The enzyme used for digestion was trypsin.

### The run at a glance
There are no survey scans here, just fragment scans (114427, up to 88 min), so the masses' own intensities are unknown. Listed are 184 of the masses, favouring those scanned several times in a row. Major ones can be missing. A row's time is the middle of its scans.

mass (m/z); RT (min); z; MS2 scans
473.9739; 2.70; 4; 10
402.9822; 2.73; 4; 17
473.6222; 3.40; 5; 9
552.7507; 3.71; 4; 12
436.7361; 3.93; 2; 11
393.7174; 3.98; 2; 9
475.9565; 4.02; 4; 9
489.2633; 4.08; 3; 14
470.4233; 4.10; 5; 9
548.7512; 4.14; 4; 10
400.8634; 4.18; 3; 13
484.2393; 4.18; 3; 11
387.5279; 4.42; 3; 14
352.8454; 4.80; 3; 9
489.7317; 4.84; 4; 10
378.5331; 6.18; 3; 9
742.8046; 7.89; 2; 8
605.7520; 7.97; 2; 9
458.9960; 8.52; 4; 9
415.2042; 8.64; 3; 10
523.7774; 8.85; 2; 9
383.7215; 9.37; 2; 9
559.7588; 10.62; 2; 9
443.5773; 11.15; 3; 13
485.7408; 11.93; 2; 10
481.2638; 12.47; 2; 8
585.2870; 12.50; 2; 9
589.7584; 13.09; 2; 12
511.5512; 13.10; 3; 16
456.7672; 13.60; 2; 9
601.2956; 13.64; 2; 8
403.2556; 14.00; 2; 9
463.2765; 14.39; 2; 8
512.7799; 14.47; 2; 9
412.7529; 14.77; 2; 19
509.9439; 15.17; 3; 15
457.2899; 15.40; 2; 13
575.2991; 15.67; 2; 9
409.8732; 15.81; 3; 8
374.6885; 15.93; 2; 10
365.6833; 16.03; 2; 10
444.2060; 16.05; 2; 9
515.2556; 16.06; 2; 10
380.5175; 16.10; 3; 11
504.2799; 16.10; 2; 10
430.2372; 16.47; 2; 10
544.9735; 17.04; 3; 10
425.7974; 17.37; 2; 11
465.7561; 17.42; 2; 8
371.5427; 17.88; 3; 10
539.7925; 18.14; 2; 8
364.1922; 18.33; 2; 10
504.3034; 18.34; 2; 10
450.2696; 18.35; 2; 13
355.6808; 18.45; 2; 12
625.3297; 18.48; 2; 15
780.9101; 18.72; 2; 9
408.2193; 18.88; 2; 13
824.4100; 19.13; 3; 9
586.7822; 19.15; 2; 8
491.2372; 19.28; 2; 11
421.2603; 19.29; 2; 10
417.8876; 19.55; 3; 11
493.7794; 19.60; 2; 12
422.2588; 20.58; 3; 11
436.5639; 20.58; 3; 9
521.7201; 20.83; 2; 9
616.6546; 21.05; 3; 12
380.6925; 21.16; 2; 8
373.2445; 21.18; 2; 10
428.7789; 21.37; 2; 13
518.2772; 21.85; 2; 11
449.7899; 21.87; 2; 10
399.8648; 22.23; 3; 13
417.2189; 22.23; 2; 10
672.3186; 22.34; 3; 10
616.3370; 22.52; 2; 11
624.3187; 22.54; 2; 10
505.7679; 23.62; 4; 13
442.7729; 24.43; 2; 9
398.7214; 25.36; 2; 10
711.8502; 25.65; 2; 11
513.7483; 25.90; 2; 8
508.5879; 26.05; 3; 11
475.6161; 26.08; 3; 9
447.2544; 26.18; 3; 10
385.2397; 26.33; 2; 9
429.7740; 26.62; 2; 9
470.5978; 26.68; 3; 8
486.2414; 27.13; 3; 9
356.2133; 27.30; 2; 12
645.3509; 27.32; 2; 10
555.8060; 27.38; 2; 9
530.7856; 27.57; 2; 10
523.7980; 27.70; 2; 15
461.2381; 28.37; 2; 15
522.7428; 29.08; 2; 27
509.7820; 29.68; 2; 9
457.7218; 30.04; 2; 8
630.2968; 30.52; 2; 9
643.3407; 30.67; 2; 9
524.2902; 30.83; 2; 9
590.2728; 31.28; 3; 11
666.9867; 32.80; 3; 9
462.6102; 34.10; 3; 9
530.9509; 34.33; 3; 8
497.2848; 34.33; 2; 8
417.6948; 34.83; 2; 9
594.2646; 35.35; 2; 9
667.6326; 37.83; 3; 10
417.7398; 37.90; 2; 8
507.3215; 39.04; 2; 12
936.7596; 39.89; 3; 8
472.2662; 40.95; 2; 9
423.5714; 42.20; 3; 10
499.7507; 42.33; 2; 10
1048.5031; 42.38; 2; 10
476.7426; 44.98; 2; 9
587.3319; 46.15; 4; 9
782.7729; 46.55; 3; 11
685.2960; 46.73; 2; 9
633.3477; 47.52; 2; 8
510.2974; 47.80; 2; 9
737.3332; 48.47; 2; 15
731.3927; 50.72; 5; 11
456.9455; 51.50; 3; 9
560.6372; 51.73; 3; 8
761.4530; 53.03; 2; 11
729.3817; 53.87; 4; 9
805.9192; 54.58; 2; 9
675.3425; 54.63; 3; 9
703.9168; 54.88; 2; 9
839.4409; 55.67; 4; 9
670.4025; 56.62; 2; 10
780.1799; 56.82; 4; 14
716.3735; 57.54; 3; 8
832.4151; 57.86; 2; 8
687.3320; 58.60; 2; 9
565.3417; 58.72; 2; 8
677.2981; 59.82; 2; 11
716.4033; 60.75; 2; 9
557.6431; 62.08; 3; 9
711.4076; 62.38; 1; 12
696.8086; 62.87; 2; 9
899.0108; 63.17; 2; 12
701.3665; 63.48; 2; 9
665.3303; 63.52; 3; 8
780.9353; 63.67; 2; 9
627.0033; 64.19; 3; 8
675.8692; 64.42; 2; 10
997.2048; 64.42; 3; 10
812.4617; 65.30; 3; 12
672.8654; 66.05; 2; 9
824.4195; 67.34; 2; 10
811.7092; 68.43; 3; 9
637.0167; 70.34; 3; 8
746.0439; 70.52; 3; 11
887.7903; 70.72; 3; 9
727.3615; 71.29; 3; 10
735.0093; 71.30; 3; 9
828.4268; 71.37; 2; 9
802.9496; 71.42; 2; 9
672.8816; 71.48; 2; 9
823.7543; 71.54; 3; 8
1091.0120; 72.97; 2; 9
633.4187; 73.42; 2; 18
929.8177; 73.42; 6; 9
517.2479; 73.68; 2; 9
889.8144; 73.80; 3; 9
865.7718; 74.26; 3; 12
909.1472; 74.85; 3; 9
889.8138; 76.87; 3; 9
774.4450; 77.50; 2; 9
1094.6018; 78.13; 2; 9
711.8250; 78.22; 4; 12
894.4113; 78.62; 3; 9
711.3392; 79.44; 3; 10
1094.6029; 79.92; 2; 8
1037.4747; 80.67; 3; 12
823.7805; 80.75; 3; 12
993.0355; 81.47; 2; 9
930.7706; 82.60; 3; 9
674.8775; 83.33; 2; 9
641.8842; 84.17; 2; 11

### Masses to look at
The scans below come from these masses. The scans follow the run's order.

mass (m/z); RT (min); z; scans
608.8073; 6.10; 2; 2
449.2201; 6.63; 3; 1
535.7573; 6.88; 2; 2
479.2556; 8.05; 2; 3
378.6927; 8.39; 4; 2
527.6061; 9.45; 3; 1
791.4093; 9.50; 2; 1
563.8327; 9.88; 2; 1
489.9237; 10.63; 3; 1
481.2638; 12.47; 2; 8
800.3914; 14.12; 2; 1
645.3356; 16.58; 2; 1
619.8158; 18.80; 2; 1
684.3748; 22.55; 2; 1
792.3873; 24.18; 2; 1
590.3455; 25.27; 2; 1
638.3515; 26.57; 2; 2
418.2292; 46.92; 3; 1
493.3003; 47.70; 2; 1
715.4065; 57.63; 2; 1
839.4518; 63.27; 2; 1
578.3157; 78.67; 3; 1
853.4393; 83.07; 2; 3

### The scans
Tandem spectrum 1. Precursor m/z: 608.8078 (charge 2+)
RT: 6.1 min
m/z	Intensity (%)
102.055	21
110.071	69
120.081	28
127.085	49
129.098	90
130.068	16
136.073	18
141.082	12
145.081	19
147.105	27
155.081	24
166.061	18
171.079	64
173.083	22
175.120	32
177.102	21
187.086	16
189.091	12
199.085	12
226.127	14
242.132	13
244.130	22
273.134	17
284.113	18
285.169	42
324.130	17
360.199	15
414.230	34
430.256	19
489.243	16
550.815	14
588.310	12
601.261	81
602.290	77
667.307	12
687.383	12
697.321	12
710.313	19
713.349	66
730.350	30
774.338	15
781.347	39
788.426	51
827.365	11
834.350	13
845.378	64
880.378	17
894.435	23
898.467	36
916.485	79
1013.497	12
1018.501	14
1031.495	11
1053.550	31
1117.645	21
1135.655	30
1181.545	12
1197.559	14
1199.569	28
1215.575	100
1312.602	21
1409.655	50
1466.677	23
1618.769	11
ID: YHQTVLDNAR [99%]
Assignments: 175.120 = y1, 360.199 = y3, 588.310 = y5, 687.383 = y6, 788.426 = y7, 916.485 = y8, 1053.550 = y9, 898.467 = y8-H2O, 273.134 = a2, 110.071 = imm H, 136.073 = imm Y

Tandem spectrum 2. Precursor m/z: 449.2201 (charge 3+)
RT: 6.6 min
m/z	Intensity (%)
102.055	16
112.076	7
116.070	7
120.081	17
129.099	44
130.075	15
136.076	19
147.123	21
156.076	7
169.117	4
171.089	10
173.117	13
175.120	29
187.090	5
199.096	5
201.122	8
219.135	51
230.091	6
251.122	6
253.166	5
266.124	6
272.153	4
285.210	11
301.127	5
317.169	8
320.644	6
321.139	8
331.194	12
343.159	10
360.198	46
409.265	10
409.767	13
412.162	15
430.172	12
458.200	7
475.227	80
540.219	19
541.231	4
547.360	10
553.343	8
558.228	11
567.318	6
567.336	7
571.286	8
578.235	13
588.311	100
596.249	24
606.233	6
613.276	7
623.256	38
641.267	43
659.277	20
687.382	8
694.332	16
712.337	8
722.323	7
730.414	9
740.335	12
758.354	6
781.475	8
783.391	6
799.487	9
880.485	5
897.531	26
Compared with scan 1, the neutral mass is about 129.04 Da heavier. Shared peaks include scan 1's y1, y3, y5 and y6.
ID: EYHQTVLDNAR [99%]
Assignments: 175.120 = y1, 360.198 = y3, 475.227 = y4, 588.311 = y5, 687.382 = y6, 430.172 = b3, 558.228 = b4, 659.277 = b5, 758.354 = b6, 458.200 = y4-NH3, 571.286 = y5-NH3, 412.162 = b3-H2O, 540.219 = b4-H2O, 641.267 = b5-H2O, 321.139 = b5-H2O++, 740.335 = b6-H2O, 102.055 = a1, 201.122 = internal TV, 266.124 = internal HQ, 136.076 = imm Y

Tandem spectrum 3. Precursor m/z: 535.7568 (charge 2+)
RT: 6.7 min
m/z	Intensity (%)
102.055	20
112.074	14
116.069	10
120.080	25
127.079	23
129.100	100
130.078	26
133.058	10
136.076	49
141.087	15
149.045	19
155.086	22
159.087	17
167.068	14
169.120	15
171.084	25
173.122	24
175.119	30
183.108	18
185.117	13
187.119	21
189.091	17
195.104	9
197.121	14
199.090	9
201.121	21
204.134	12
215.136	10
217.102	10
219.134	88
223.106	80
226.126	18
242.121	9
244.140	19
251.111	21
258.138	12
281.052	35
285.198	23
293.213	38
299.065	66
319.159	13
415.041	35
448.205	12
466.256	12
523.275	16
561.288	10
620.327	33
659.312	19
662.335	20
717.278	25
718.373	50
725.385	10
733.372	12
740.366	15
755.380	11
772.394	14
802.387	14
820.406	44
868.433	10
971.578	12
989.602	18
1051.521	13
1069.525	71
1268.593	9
ID: SYSATIEDGK [95%]
Assignments: 204.134 = y2, 319.159 = y3, 448.205 = y4, 561.288 = y5, 662.335 = y6, 733.372 = y7, 820.406 = y8, 802.387 = y8-H2O, 223.106 = a2, 102.055 = imm E, 136.076 = imm Y

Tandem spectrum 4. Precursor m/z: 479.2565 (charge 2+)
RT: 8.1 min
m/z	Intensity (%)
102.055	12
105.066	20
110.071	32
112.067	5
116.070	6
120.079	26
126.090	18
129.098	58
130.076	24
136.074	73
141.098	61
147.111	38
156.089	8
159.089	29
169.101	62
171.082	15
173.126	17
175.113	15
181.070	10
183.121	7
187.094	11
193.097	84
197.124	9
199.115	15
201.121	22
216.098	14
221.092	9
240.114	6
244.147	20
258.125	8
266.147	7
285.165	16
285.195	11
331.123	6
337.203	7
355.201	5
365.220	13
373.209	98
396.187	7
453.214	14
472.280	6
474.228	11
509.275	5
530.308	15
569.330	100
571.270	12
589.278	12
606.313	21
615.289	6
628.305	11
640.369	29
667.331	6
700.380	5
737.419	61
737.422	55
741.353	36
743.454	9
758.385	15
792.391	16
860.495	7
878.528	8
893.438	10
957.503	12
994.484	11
ID: GYPAPVPEK [99%]
Assignments: 147.111 = y1, 373.209 = y3, 472.280 = y4, 569.330 = y5, 285.165 = y5++, 640.369 = y6, 737.419 = y7, 221.092 = b2, 355.201 = y3-H2O, 193.097 = a2, 957.503 = precursor, 365.220 = internal PAPV, 102.055 = imm E, 136.074 = imm Y

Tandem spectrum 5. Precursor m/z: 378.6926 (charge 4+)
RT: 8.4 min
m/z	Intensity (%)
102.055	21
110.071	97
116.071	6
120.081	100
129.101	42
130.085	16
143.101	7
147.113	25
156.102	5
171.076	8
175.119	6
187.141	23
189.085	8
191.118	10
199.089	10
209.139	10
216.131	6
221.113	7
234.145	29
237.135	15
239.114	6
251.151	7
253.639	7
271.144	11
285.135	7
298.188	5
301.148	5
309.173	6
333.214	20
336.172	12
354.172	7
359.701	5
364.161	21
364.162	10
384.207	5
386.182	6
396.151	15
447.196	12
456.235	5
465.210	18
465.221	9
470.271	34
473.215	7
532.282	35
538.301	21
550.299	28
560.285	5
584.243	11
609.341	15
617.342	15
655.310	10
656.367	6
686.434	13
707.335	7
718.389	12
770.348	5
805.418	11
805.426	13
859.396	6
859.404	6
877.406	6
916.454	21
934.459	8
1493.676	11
ID: PEHTIESTFHVSK [99%]
Assignments: 147.113 = y1, 234.145 = y2, 333.214 = y3, 470.271 = y4, 617.342 = y5, 309.173 = y5++, 718.389 = y6, 359.701 = y6++, 805.418 = y7, 934.459 = y8, 364.161 = b3, 465.210 = b4, 707.335 = b6, 354.172 = b6++, 129.101 = y1-H2O, 130.085 = y1-NH3, 216.131 = y2-H2O, 916.454 = y8-H2O, 447.196 = b4-H2O, 560.285 = b5-H2O, 877.406 = b8-H2O, 171.076 = internal ST-H2O, 189.085 = internal ST, 209.139 = internal HV-CO, 237.135 = internal HV, 239.114 = internal HT, 285.135 = internal FH, 386.182 = internal TFH, 473.215 = internal STFH, 102.055 = imm E, 110.071 = imm H, 120.081 = imm F

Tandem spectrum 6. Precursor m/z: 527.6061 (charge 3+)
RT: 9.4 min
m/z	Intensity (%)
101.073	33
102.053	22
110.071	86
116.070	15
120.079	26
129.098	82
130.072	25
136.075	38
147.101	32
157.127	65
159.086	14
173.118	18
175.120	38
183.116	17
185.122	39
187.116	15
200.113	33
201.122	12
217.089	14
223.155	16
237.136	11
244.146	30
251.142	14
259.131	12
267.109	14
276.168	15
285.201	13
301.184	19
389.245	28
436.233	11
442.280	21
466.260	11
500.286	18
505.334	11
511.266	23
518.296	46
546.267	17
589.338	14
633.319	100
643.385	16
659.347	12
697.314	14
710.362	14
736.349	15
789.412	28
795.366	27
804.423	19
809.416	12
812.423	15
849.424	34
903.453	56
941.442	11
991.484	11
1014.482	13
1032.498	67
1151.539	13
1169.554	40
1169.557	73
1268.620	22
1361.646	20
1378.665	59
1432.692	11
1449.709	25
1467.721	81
ID: LAQVHENGVDEITR [99%]
Assignments: 175.120 = y1, 276.168 = y2, 389.245 = y3, 518.296 = y4, 633.319 = y5, 789.412 = y7, 903.453 = y8, 1032.498 = y9, 1169.554 = y10, 1268.620 = y11, 1467.721 = y13, 849.424 = b8, 130.072 = y2-NH3++, 500.286 = y4-H2O, 251.142 = y4-NH3++, 1014.482 = y9-H2O, 1151.539 = y10-H2O, 1378.665 = y12-H2O, 1449.709 = y13-H2O, 237.136 = internal VH, 267.109 = internal HE, 436.233 = internal AQVH, 110.071 = imm H

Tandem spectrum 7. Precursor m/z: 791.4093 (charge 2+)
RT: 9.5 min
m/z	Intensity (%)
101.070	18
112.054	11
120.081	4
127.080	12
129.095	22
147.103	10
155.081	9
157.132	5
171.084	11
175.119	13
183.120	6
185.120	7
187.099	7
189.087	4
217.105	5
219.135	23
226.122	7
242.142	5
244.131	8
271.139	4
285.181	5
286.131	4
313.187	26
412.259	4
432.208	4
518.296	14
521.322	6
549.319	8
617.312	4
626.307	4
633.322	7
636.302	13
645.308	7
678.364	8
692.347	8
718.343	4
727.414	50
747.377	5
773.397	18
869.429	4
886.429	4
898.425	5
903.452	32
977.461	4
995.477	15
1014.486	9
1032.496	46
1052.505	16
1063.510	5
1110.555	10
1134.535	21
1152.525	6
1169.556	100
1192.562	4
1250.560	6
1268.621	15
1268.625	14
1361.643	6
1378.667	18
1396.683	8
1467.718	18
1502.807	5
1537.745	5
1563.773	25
ID: LAQVHENGVDEITR at M+1 [99%]
Assignments: 175.119 = y1, 518.296 = y4, 633.322 = y5, 903.452 = y8, 1032.496 = y9, 1169.556 = y10, 1268.621 = y11, 1396.683 = y12, 1467.718 = y13, 313.187 = b3, 412.259 = b4, 549.319 = b5, 678.364 = b6, 1063.510 = b10, 1192.562 = b11, 886.429 = y8-NH3, 1014.486 = y9-H2O, 1152.525 = y10-NH3, 626.307 = y11-NH3++, 1378.667 = y12-H2O, 157.132 = a2, 521.322 = a5, 271.139 = internal NGV, 101.070 = imm Q

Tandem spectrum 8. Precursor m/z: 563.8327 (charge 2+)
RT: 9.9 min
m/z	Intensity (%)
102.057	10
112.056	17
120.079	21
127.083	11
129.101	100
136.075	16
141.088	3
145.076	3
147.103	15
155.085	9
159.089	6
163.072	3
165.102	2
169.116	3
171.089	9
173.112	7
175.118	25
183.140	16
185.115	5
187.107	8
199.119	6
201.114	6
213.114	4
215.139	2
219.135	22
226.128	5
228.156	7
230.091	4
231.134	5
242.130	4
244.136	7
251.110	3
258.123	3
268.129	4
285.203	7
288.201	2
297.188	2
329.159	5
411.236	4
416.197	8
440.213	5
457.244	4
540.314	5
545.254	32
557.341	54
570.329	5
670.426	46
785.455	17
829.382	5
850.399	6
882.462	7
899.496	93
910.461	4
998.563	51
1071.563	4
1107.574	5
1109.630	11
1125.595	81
ID: KVNDLPTAIR [99%]
Assignments: 175.118 = y1, 288.201 = y2, 557.341 = y5, 670.426 = y6, 785.455 = y7, 899.496 = y8, 998.563 = y9, 457.244 = b4, 570.329 = b5, 540.314 = y5-NH3, 882.462 = y8-NH3, 440.213 = b4-NH3, 411.236 = b8-H2O++

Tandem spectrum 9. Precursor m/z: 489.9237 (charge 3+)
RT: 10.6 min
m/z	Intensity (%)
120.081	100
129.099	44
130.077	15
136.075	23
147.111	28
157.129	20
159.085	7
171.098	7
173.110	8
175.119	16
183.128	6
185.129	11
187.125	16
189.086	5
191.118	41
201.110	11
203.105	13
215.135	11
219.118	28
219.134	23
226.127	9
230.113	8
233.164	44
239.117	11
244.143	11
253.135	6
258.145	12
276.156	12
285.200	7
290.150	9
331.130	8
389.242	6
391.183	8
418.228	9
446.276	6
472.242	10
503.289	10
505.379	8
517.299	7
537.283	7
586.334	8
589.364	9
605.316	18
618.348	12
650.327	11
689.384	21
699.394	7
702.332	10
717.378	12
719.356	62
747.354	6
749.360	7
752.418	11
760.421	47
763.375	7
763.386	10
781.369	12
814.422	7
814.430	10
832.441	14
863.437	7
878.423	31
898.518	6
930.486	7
ID: AITHNPDLTIDEK at M+1 [90%]
Assignments: 147.111 = y1, 276.156 = y2, 391.183 = y3, 605.316 = y5, 930.486 = y8, 185.129 = b2, 537.283 = b5, 749.360 = b7, 258.145 = y2-H2O

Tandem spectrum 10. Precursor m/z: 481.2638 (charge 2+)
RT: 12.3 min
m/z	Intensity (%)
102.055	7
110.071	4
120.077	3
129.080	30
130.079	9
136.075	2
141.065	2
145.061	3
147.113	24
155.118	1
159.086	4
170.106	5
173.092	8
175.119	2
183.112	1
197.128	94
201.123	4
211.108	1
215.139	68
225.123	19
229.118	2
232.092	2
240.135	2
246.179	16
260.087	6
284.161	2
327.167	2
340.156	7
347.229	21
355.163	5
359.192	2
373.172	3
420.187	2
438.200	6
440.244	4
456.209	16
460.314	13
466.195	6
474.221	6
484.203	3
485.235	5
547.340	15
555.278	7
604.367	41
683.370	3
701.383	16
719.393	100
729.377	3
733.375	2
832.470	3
ID: EIDGSLTVK [99%]
Assignments: 147.113 = y1, 246.179 = y2, 347.229 = y3, 460.314 = y4, 547.340 = y5, 604.367 = y6, 719.393 = y7, 832.470 = y8, 701.383 = y7-H2O, 225.123 = b2-H2O, 340.156 = b3-H2O, 484.203 = b5-H2O, 102.055 = a1, 215.139 = a2, 145.061 = internal GS, 183.112 = internal SL-H2O, 201.123 = internal SL, 229.118 = internal ID, 260.087 = internal DGS, 359.192 = internal GSLT, 373.172 = internal IDGS

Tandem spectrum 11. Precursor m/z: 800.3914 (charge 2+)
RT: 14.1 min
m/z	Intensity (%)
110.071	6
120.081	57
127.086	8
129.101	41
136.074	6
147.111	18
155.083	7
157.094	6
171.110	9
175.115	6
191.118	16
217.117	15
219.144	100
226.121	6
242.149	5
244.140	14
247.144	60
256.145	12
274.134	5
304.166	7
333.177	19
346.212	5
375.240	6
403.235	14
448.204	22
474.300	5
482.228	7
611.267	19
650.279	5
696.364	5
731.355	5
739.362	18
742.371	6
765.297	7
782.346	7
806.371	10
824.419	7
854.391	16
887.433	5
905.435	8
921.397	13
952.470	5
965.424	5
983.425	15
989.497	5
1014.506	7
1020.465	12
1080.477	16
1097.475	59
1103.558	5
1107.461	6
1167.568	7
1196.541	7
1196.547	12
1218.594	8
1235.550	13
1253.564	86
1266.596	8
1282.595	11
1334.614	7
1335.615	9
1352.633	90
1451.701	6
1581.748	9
ID: AFVDSGAQQTIM[Oxidation]STK [99%]
Assignments: 147.111 = y1, 482.228 = y4, 696.364 = y6, 824.419 = y7, 952.470 = y8, 1167.568 = y11, 1282.595 = y12, 1352.633 = b13, 129.101 = y1-H2O, 1218.594 = y12-CH4SO, 1334.614 = b13-H2O, 191.118 = a2, 120.081 = imm F, 1335.615 = b13-H2O isotope

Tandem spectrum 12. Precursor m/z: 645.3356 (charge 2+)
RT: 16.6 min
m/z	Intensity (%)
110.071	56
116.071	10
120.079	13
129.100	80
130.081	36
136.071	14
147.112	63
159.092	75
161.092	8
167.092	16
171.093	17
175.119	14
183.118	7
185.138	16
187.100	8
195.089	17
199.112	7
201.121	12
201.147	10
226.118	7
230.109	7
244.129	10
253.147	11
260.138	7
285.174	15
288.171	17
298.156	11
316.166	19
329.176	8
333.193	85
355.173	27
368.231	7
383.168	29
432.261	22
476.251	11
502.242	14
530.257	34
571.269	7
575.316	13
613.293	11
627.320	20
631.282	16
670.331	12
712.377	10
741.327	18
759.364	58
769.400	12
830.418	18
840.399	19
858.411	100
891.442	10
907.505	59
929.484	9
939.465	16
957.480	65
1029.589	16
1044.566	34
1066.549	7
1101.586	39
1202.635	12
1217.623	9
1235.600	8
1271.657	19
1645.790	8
ID: STGHFTQVVWK [99%]
Assignments: 147.112 = y1, 333.193 = y2, 432.261 = y3, 907.505 = y7, 1044.566 = y8, 1101.586 = y9, 1202.635 = y10, 383.168 = b4, 631.282 = b6, 858.411 = b8, 957.480 = b9, 316.166 = y2-NH3, 741.327 = b7-H2O, 840.399 = b8-H2O, 939.465 = b9-H2O, 161.092 = a2, 355.173 = a4, 830.418 = a8, 929.484 = a9, 167.092 = internal GH-CO, 195.089 = internal GH, 476.251 = internal FTQV, 110.071 = imm H, 120.079 = imm F, 159.092 = imm W

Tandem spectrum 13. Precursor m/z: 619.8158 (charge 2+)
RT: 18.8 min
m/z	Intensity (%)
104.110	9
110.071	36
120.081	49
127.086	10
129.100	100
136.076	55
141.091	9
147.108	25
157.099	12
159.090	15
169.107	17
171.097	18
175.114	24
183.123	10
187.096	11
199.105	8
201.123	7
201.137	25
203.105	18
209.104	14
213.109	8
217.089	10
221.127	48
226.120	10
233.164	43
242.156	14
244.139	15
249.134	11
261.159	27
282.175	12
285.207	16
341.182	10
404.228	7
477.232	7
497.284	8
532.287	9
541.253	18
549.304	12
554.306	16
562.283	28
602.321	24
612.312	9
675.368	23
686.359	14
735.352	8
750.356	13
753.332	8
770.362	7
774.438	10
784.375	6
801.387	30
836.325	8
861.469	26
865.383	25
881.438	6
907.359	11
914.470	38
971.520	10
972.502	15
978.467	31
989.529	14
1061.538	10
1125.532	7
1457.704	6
ID: IFLDM[Oxidation]AQTQR [99%]
Assignments: 404.228 = y3, 532.287 = y4, 750.356 = y6, 865.383 = y7, 978.467 = y8, 1125.532 = y9, 261.159 = b2, 686.359 = y6-CH4SO, 801.387 = y7-CH4SO, 914.470 = y8-CH4SO, 1061.538 = y9-CH4SO, 233.164 = a2, 120.081 = imm F

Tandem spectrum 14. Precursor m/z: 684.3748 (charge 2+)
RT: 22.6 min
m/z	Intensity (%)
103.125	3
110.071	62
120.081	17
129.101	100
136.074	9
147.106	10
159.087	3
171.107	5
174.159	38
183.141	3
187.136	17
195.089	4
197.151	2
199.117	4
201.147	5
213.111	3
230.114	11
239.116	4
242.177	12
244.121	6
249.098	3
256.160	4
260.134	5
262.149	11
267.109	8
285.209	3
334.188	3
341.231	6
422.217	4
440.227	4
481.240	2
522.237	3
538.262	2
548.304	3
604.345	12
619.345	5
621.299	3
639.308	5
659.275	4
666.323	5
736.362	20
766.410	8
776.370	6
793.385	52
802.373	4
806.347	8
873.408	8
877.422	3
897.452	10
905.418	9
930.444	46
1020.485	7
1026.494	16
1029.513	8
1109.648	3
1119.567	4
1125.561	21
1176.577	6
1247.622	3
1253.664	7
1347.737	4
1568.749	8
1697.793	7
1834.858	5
ID: LKVEMFATSAAAK at M+1 [90%]
Assignments: 548.304 = y6, 619.345 = y7, 766.410 = y8, 897.452 = y9, 1026.494 = y10, 1125.561 = y11, 1253.664 = y12, 129.101 = y1-H2O, 440.227 = y9-H2O++, 120.081 = imm F

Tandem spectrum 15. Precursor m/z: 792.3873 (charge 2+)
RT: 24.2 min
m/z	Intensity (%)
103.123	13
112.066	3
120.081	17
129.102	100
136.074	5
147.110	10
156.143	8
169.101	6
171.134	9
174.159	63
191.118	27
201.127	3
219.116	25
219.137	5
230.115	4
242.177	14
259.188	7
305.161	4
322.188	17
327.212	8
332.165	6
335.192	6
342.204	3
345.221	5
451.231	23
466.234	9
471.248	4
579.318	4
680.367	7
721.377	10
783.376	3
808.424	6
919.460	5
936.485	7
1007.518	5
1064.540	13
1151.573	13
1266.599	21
Relative to scan 11, the neutral mass is about 16.01 Da lighter. Recurring here: that scan's y1. Shifted by that mass: that scan's y6 to 680.367, y7 to 808.424, y11 to 1151.573, y12 to 1266.599.
ID: AFVDSGAQQTIMSTK [99%]
Assignments: 147.110 = y1, 335.192 = y3, 466.234 = y4, 579.318 = y5, 680.367 = y6, 808.424 = y7, 936.485 = y8, 1007.518 = y9, 1064.540 = y10, 1151.573 = y11, 1266.599 = y12, 219.116 = b2, 129.102 = y1-H2O, 919.460 = y8-NH3, 191.118 = a2, 332.165 = internal IMS, 120.081 = imm F

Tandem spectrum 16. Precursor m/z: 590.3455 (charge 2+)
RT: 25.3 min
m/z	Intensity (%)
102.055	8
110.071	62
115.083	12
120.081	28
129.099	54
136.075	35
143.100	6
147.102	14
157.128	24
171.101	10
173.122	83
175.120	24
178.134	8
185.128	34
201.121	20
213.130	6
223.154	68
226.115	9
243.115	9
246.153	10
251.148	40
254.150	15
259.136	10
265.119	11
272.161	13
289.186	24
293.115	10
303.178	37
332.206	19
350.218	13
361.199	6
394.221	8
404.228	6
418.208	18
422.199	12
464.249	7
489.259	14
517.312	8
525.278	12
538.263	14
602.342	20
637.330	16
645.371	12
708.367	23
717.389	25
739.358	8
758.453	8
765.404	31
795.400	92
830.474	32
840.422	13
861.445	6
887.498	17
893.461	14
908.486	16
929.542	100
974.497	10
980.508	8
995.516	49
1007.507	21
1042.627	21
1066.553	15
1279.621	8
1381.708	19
ID: HIVISLVN[Deamidated]GAR [98%]
Assignments: 175.120 = y1, 246.153 = y2, 303.178 = y3, 418.208 = y4, 259.136 = y5++, 717.389 = y7, 830.474 = y8, 929.542 = y9, 1042.627 = y10, 251.148 = b2, 350.218 = b3, 332.206 = b3-H2O, 223.154 = a2, 110.071 = imm H

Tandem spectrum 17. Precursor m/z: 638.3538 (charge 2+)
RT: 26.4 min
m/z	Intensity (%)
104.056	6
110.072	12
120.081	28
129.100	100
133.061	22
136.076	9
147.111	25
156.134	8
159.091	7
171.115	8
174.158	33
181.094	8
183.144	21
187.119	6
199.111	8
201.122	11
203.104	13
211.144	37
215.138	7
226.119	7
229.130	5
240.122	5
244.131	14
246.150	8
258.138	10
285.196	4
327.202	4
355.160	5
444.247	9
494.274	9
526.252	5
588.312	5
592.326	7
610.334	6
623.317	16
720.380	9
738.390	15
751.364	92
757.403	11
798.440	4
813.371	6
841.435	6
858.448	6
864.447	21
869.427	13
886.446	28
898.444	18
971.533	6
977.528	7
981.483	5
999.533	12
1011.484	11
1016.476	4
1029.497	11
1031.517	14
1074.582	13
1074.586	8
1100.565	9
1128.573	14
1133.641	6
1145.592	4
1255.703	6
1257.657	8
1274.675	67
ID: VTPLIPQEYSK at M+1 [99%]
Assignments: 147.111 = y1, 526.252 = y4, 751.364 = y6, 864.447 = y7, 977.528 = y8, 1074.582 = y9, 588.312 = y10++, 201.122 = b2, 1128.573 = b10, 129.100 = y1-H2O, 355.160 = internal PQE, 136.076 = imm Y

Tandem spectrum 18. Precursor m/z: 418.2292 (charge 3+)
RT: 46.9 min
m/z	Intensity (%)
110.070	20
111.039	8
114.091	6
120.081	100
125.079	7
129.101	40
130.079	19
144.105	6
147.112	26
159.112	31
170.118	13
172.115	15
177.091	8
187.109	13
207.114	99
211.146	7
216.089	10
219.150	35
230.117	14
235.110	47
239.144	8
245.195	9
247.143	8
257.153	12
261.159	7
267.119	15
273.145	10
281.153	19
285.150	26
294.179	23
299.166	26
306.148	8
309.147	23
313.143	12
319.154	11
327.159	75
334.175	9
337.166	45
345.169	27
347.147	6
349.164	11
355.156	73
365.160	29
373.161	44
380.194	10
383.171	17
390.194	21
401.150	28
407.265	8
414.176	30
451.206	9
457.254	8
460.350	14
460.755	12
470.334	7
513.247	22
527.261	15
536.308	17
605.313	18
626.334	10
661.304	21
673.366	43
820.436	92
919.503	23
ID: VSFVFHEIFK [99%]
Assignments: 147.112 = y1, 294.179 = y2, 407.265 = y3, 536.308 = y4, 673.366 = y5, 820.436 = y6, 919.503 = y7, 187.109 = b2, 334.175 = b3, 129.101 = y1-H2O, 159.112 = a2, 380.194 = internal HEI, 414.176 = internal FHE, 513.247 = internal VFHE, 527.261 = internal FHEI, 110.070 = imm H, 120.081 = imm F

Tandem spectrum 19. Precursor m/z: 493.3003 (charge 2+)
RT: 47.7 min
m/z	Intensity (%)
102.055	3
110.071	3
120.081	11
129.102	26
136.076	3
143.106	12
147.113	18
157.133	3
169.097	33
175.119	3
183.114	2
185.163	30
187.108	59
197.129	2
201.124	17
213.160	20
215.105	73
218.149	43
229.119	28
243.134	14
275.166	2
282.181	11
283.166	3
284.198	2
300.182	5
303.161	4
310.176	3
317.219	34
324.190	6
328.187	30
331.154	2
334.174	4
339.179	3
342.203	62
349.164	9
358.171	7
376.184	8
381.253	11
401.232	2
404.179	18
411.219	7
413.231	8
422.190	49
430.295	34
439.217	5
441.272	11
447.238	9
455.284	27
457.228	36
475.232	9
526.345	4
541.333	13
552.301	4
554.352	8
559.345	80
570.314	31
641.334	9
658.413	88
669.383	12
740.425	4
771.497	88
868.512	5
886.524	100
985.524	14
ID: VDLVELVAK [99%]
Assignments: 147.113 = y1, 218.149 = y2, 317.219 = y3, 559.345 = y5, 658.413 = y6, 771.497 = y7, 886.524 = y8, 215.105 = b2, 328.187 = b3, 669.383 = b6, 129.102 = y1-H2O, 201.124 = y2-NH3, 541.333 = y5-H2O, 868.512 = y8-H2O, 310.176 = b3-H2O, 187.108 = a2, 213.160 = internal LV, 229.119 = internal DL, 243.134 = internal EL, 284.198 = internal LVA, 324.190 = internal LVE-H2O, 342.203 = internal LVE, 441.272 = internal VELV, 455.284 = internal LVEL, 457.228 = internal DLVE, 102.055 = imm E

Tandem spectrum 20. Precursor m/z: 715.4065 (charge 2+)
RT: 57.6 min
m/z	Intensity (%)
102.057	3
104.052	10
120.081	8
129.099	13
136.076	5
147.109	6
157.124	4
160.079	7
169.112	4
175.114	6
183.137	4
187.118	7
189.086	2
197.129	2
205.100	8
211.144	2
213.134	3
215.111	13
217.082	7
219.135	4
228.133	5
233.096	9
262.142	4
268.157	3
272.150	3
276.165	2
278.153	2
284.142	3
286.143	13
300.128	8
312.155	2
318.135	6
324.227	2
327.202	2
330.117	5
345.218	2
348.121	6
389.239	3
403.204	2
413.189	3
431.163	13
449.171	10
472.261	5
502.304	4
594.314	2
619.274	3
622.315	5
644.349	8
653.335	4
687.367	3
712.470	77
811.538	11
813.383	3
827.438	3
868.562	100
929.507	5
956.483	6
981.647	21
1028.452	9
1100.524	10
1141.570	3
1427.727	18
ID: MTDTIGVPILLTR [99%]
Assignments: 276.165 = y2, 712.470 = y6, 811.538 = y7, 868.562 = y8, 981.647 = y9, 233.096 = b2, 348.121 = b3, 449.171 = b4, 619.274 = b6, 330.117 = b3-H2O, 431.163 = b4-H2O, 205.100 = a2, 189.086 = internal TD-CO, 197.129 = internal VP, 211.144 = internal PI, 217.082 = internal TD, 324.227 = internal PIL, 104.052 = imm M

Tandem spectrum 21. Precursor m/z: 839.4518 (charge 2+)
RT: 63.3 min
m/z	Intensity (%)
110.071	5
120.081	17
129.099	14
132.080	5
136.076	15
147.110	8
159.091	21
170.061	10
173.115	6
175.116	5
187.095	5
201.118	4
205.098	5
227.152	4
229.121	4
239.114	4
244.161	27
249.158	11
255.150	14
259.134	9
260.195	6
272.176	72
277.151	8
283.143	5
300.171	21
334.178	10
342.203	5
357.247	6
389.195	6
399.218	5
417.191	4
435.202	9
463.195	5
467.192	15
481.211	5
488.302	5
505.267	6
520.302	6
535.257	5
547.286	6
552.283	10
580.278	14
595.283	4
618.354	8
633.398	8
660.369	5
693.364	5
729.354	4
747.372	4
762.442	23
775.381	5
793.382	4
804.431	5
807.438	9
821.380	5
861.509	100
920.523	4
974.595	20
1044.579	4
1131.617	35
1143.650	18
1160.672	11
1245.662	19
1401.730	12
ID: YLGVNPNLFIIGSDR [99%]
Assignments: 175.116 = y1, 660.369 = y6, 807.438 = y7, 920.523 = y8, 1245.662 = y11, 1401.730 = y13, 277.151 = b2, 334.178 = b3, 547.286 = b5, 1131.617 = b10, 249.158 = a2, 120.081 = imm F, 136.076 = imm Y

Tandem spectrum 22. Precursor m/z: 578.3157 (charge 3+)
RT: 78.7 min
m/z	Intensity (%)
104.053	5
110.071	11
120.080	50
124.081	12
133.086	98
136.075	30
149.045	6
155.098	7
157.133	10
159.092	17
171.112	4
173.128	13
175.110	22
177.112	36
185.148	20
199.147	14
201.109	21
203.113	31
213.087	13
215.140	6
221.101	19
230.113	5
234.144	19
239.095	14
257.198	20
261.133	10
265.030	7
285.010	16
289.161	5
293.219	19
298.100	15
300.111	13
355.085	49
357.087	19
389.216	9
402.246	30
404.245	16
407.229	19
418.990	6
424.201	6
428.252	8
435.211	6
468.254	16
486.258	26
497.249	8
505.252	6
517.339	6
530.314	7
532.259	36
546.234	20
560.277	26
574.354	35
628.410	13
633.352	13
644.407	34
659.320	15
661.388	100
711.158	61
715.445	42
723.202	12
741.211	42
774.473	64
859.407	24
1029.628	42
ID: MGSAQALAEVISGLGLSK at M+1 [99%]
Assignments: 234.144 = y2, 404.245 = y4, 517.339 = y5, 574.354 = y6, 661.388 = y7, 774.473 = y8, 546.234 = b6, 659.320 = b7, 859.407 = b9, 104.053 = imm M

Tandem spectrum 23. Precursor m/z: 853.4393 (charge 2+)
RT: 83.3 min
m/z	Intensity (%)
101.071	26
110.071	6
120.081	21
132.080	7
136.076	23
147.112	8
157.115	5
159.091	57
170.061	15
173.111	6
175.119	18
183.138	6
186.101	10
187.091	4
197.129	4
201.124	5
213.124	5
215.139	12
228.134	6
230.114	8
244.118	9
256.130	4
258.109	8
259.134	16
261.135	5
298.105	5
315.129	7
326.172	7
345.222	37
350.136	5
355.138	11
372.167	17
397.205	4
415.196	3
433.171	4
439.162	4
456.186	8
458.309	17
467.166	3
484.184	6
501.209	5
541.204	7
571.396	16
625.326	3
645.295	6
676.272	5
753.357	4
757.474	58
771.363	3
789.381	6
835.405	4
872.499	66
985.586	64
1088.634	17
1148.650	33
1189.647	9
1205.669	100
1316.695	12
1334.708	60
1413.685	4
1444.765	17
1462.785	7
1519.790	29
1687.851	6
ID: WGQEGYIDWLIGLR [98%]
Assignments: 175.119 = y1, 345.222 = y3, 458.309 = y4, 571.396 = y5, 757.474 = y6, 872.499 = y7, 985.586 = y8, 1148.650 = y9, 1205.669 = y10, 1334.708 = y11, 1462.785 = y12, 1519.790 = y13, 372.167 = b3, 501.209 = b4, 1316.695 = y11-H2O, 1444.765 = y12-H2O, 355.138 = b3-NH3, 484.184 = b4-NH3, 541.204 = b5-NH3, 230.114 = internal QE-CO, 258.109 = internal QE, 315.129 = internal GQE, 350.136 = internal EGY, 415.196 = internal IDW, 101.071 = imm Q, 136.076 = imm Y, 159.091 = imm W

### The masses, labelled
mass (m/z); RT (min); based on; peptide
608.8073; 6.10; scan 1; YHQTVLDNAR
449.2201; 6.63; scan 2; EYHQTVLDNAR
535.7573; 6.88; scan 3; SYSATIEDGK
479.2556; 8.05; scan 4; GYPAPVPEK
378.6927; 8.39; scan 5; PEHTIESTFHVSK
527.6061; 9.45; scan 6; LAQVHENGVDEITR
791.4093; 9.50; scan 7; LAQVHENGVDEITR at M+1
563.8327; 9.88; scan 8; KVNDLPTAIR
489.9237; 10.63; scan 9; AITHNPDLTIDEK at M+1
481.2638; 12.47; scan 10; EIDGSLTVK
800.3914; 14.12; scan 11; AFVDSGAQQTIM[Oxidation]STK
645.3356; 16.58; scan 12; STGHFTQVVWK
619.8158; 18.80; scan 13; IFLDM[Oxidation]AQTQR
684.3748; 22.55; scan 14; LKVEMFATSAAAK at M+1
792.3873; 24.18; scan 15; AFVDSGAQQTIMSTK
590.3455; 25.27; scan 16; HIVISLVN[Deamidated]GAR
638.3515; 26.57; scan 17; VTPLIPQEYSK at M+1
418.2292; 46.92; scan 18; VSFVFHEIFK
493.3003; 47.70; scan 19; VDLVELVAK
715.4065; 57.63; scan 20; MTDTIGVPILLTR
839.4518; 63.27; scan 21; YLGVNPNLFIIGSDR
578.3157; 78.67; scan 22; MGSAQALAEVISGLGLSK at M+1
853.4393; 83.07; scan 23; WGQEGYIDWLIGLR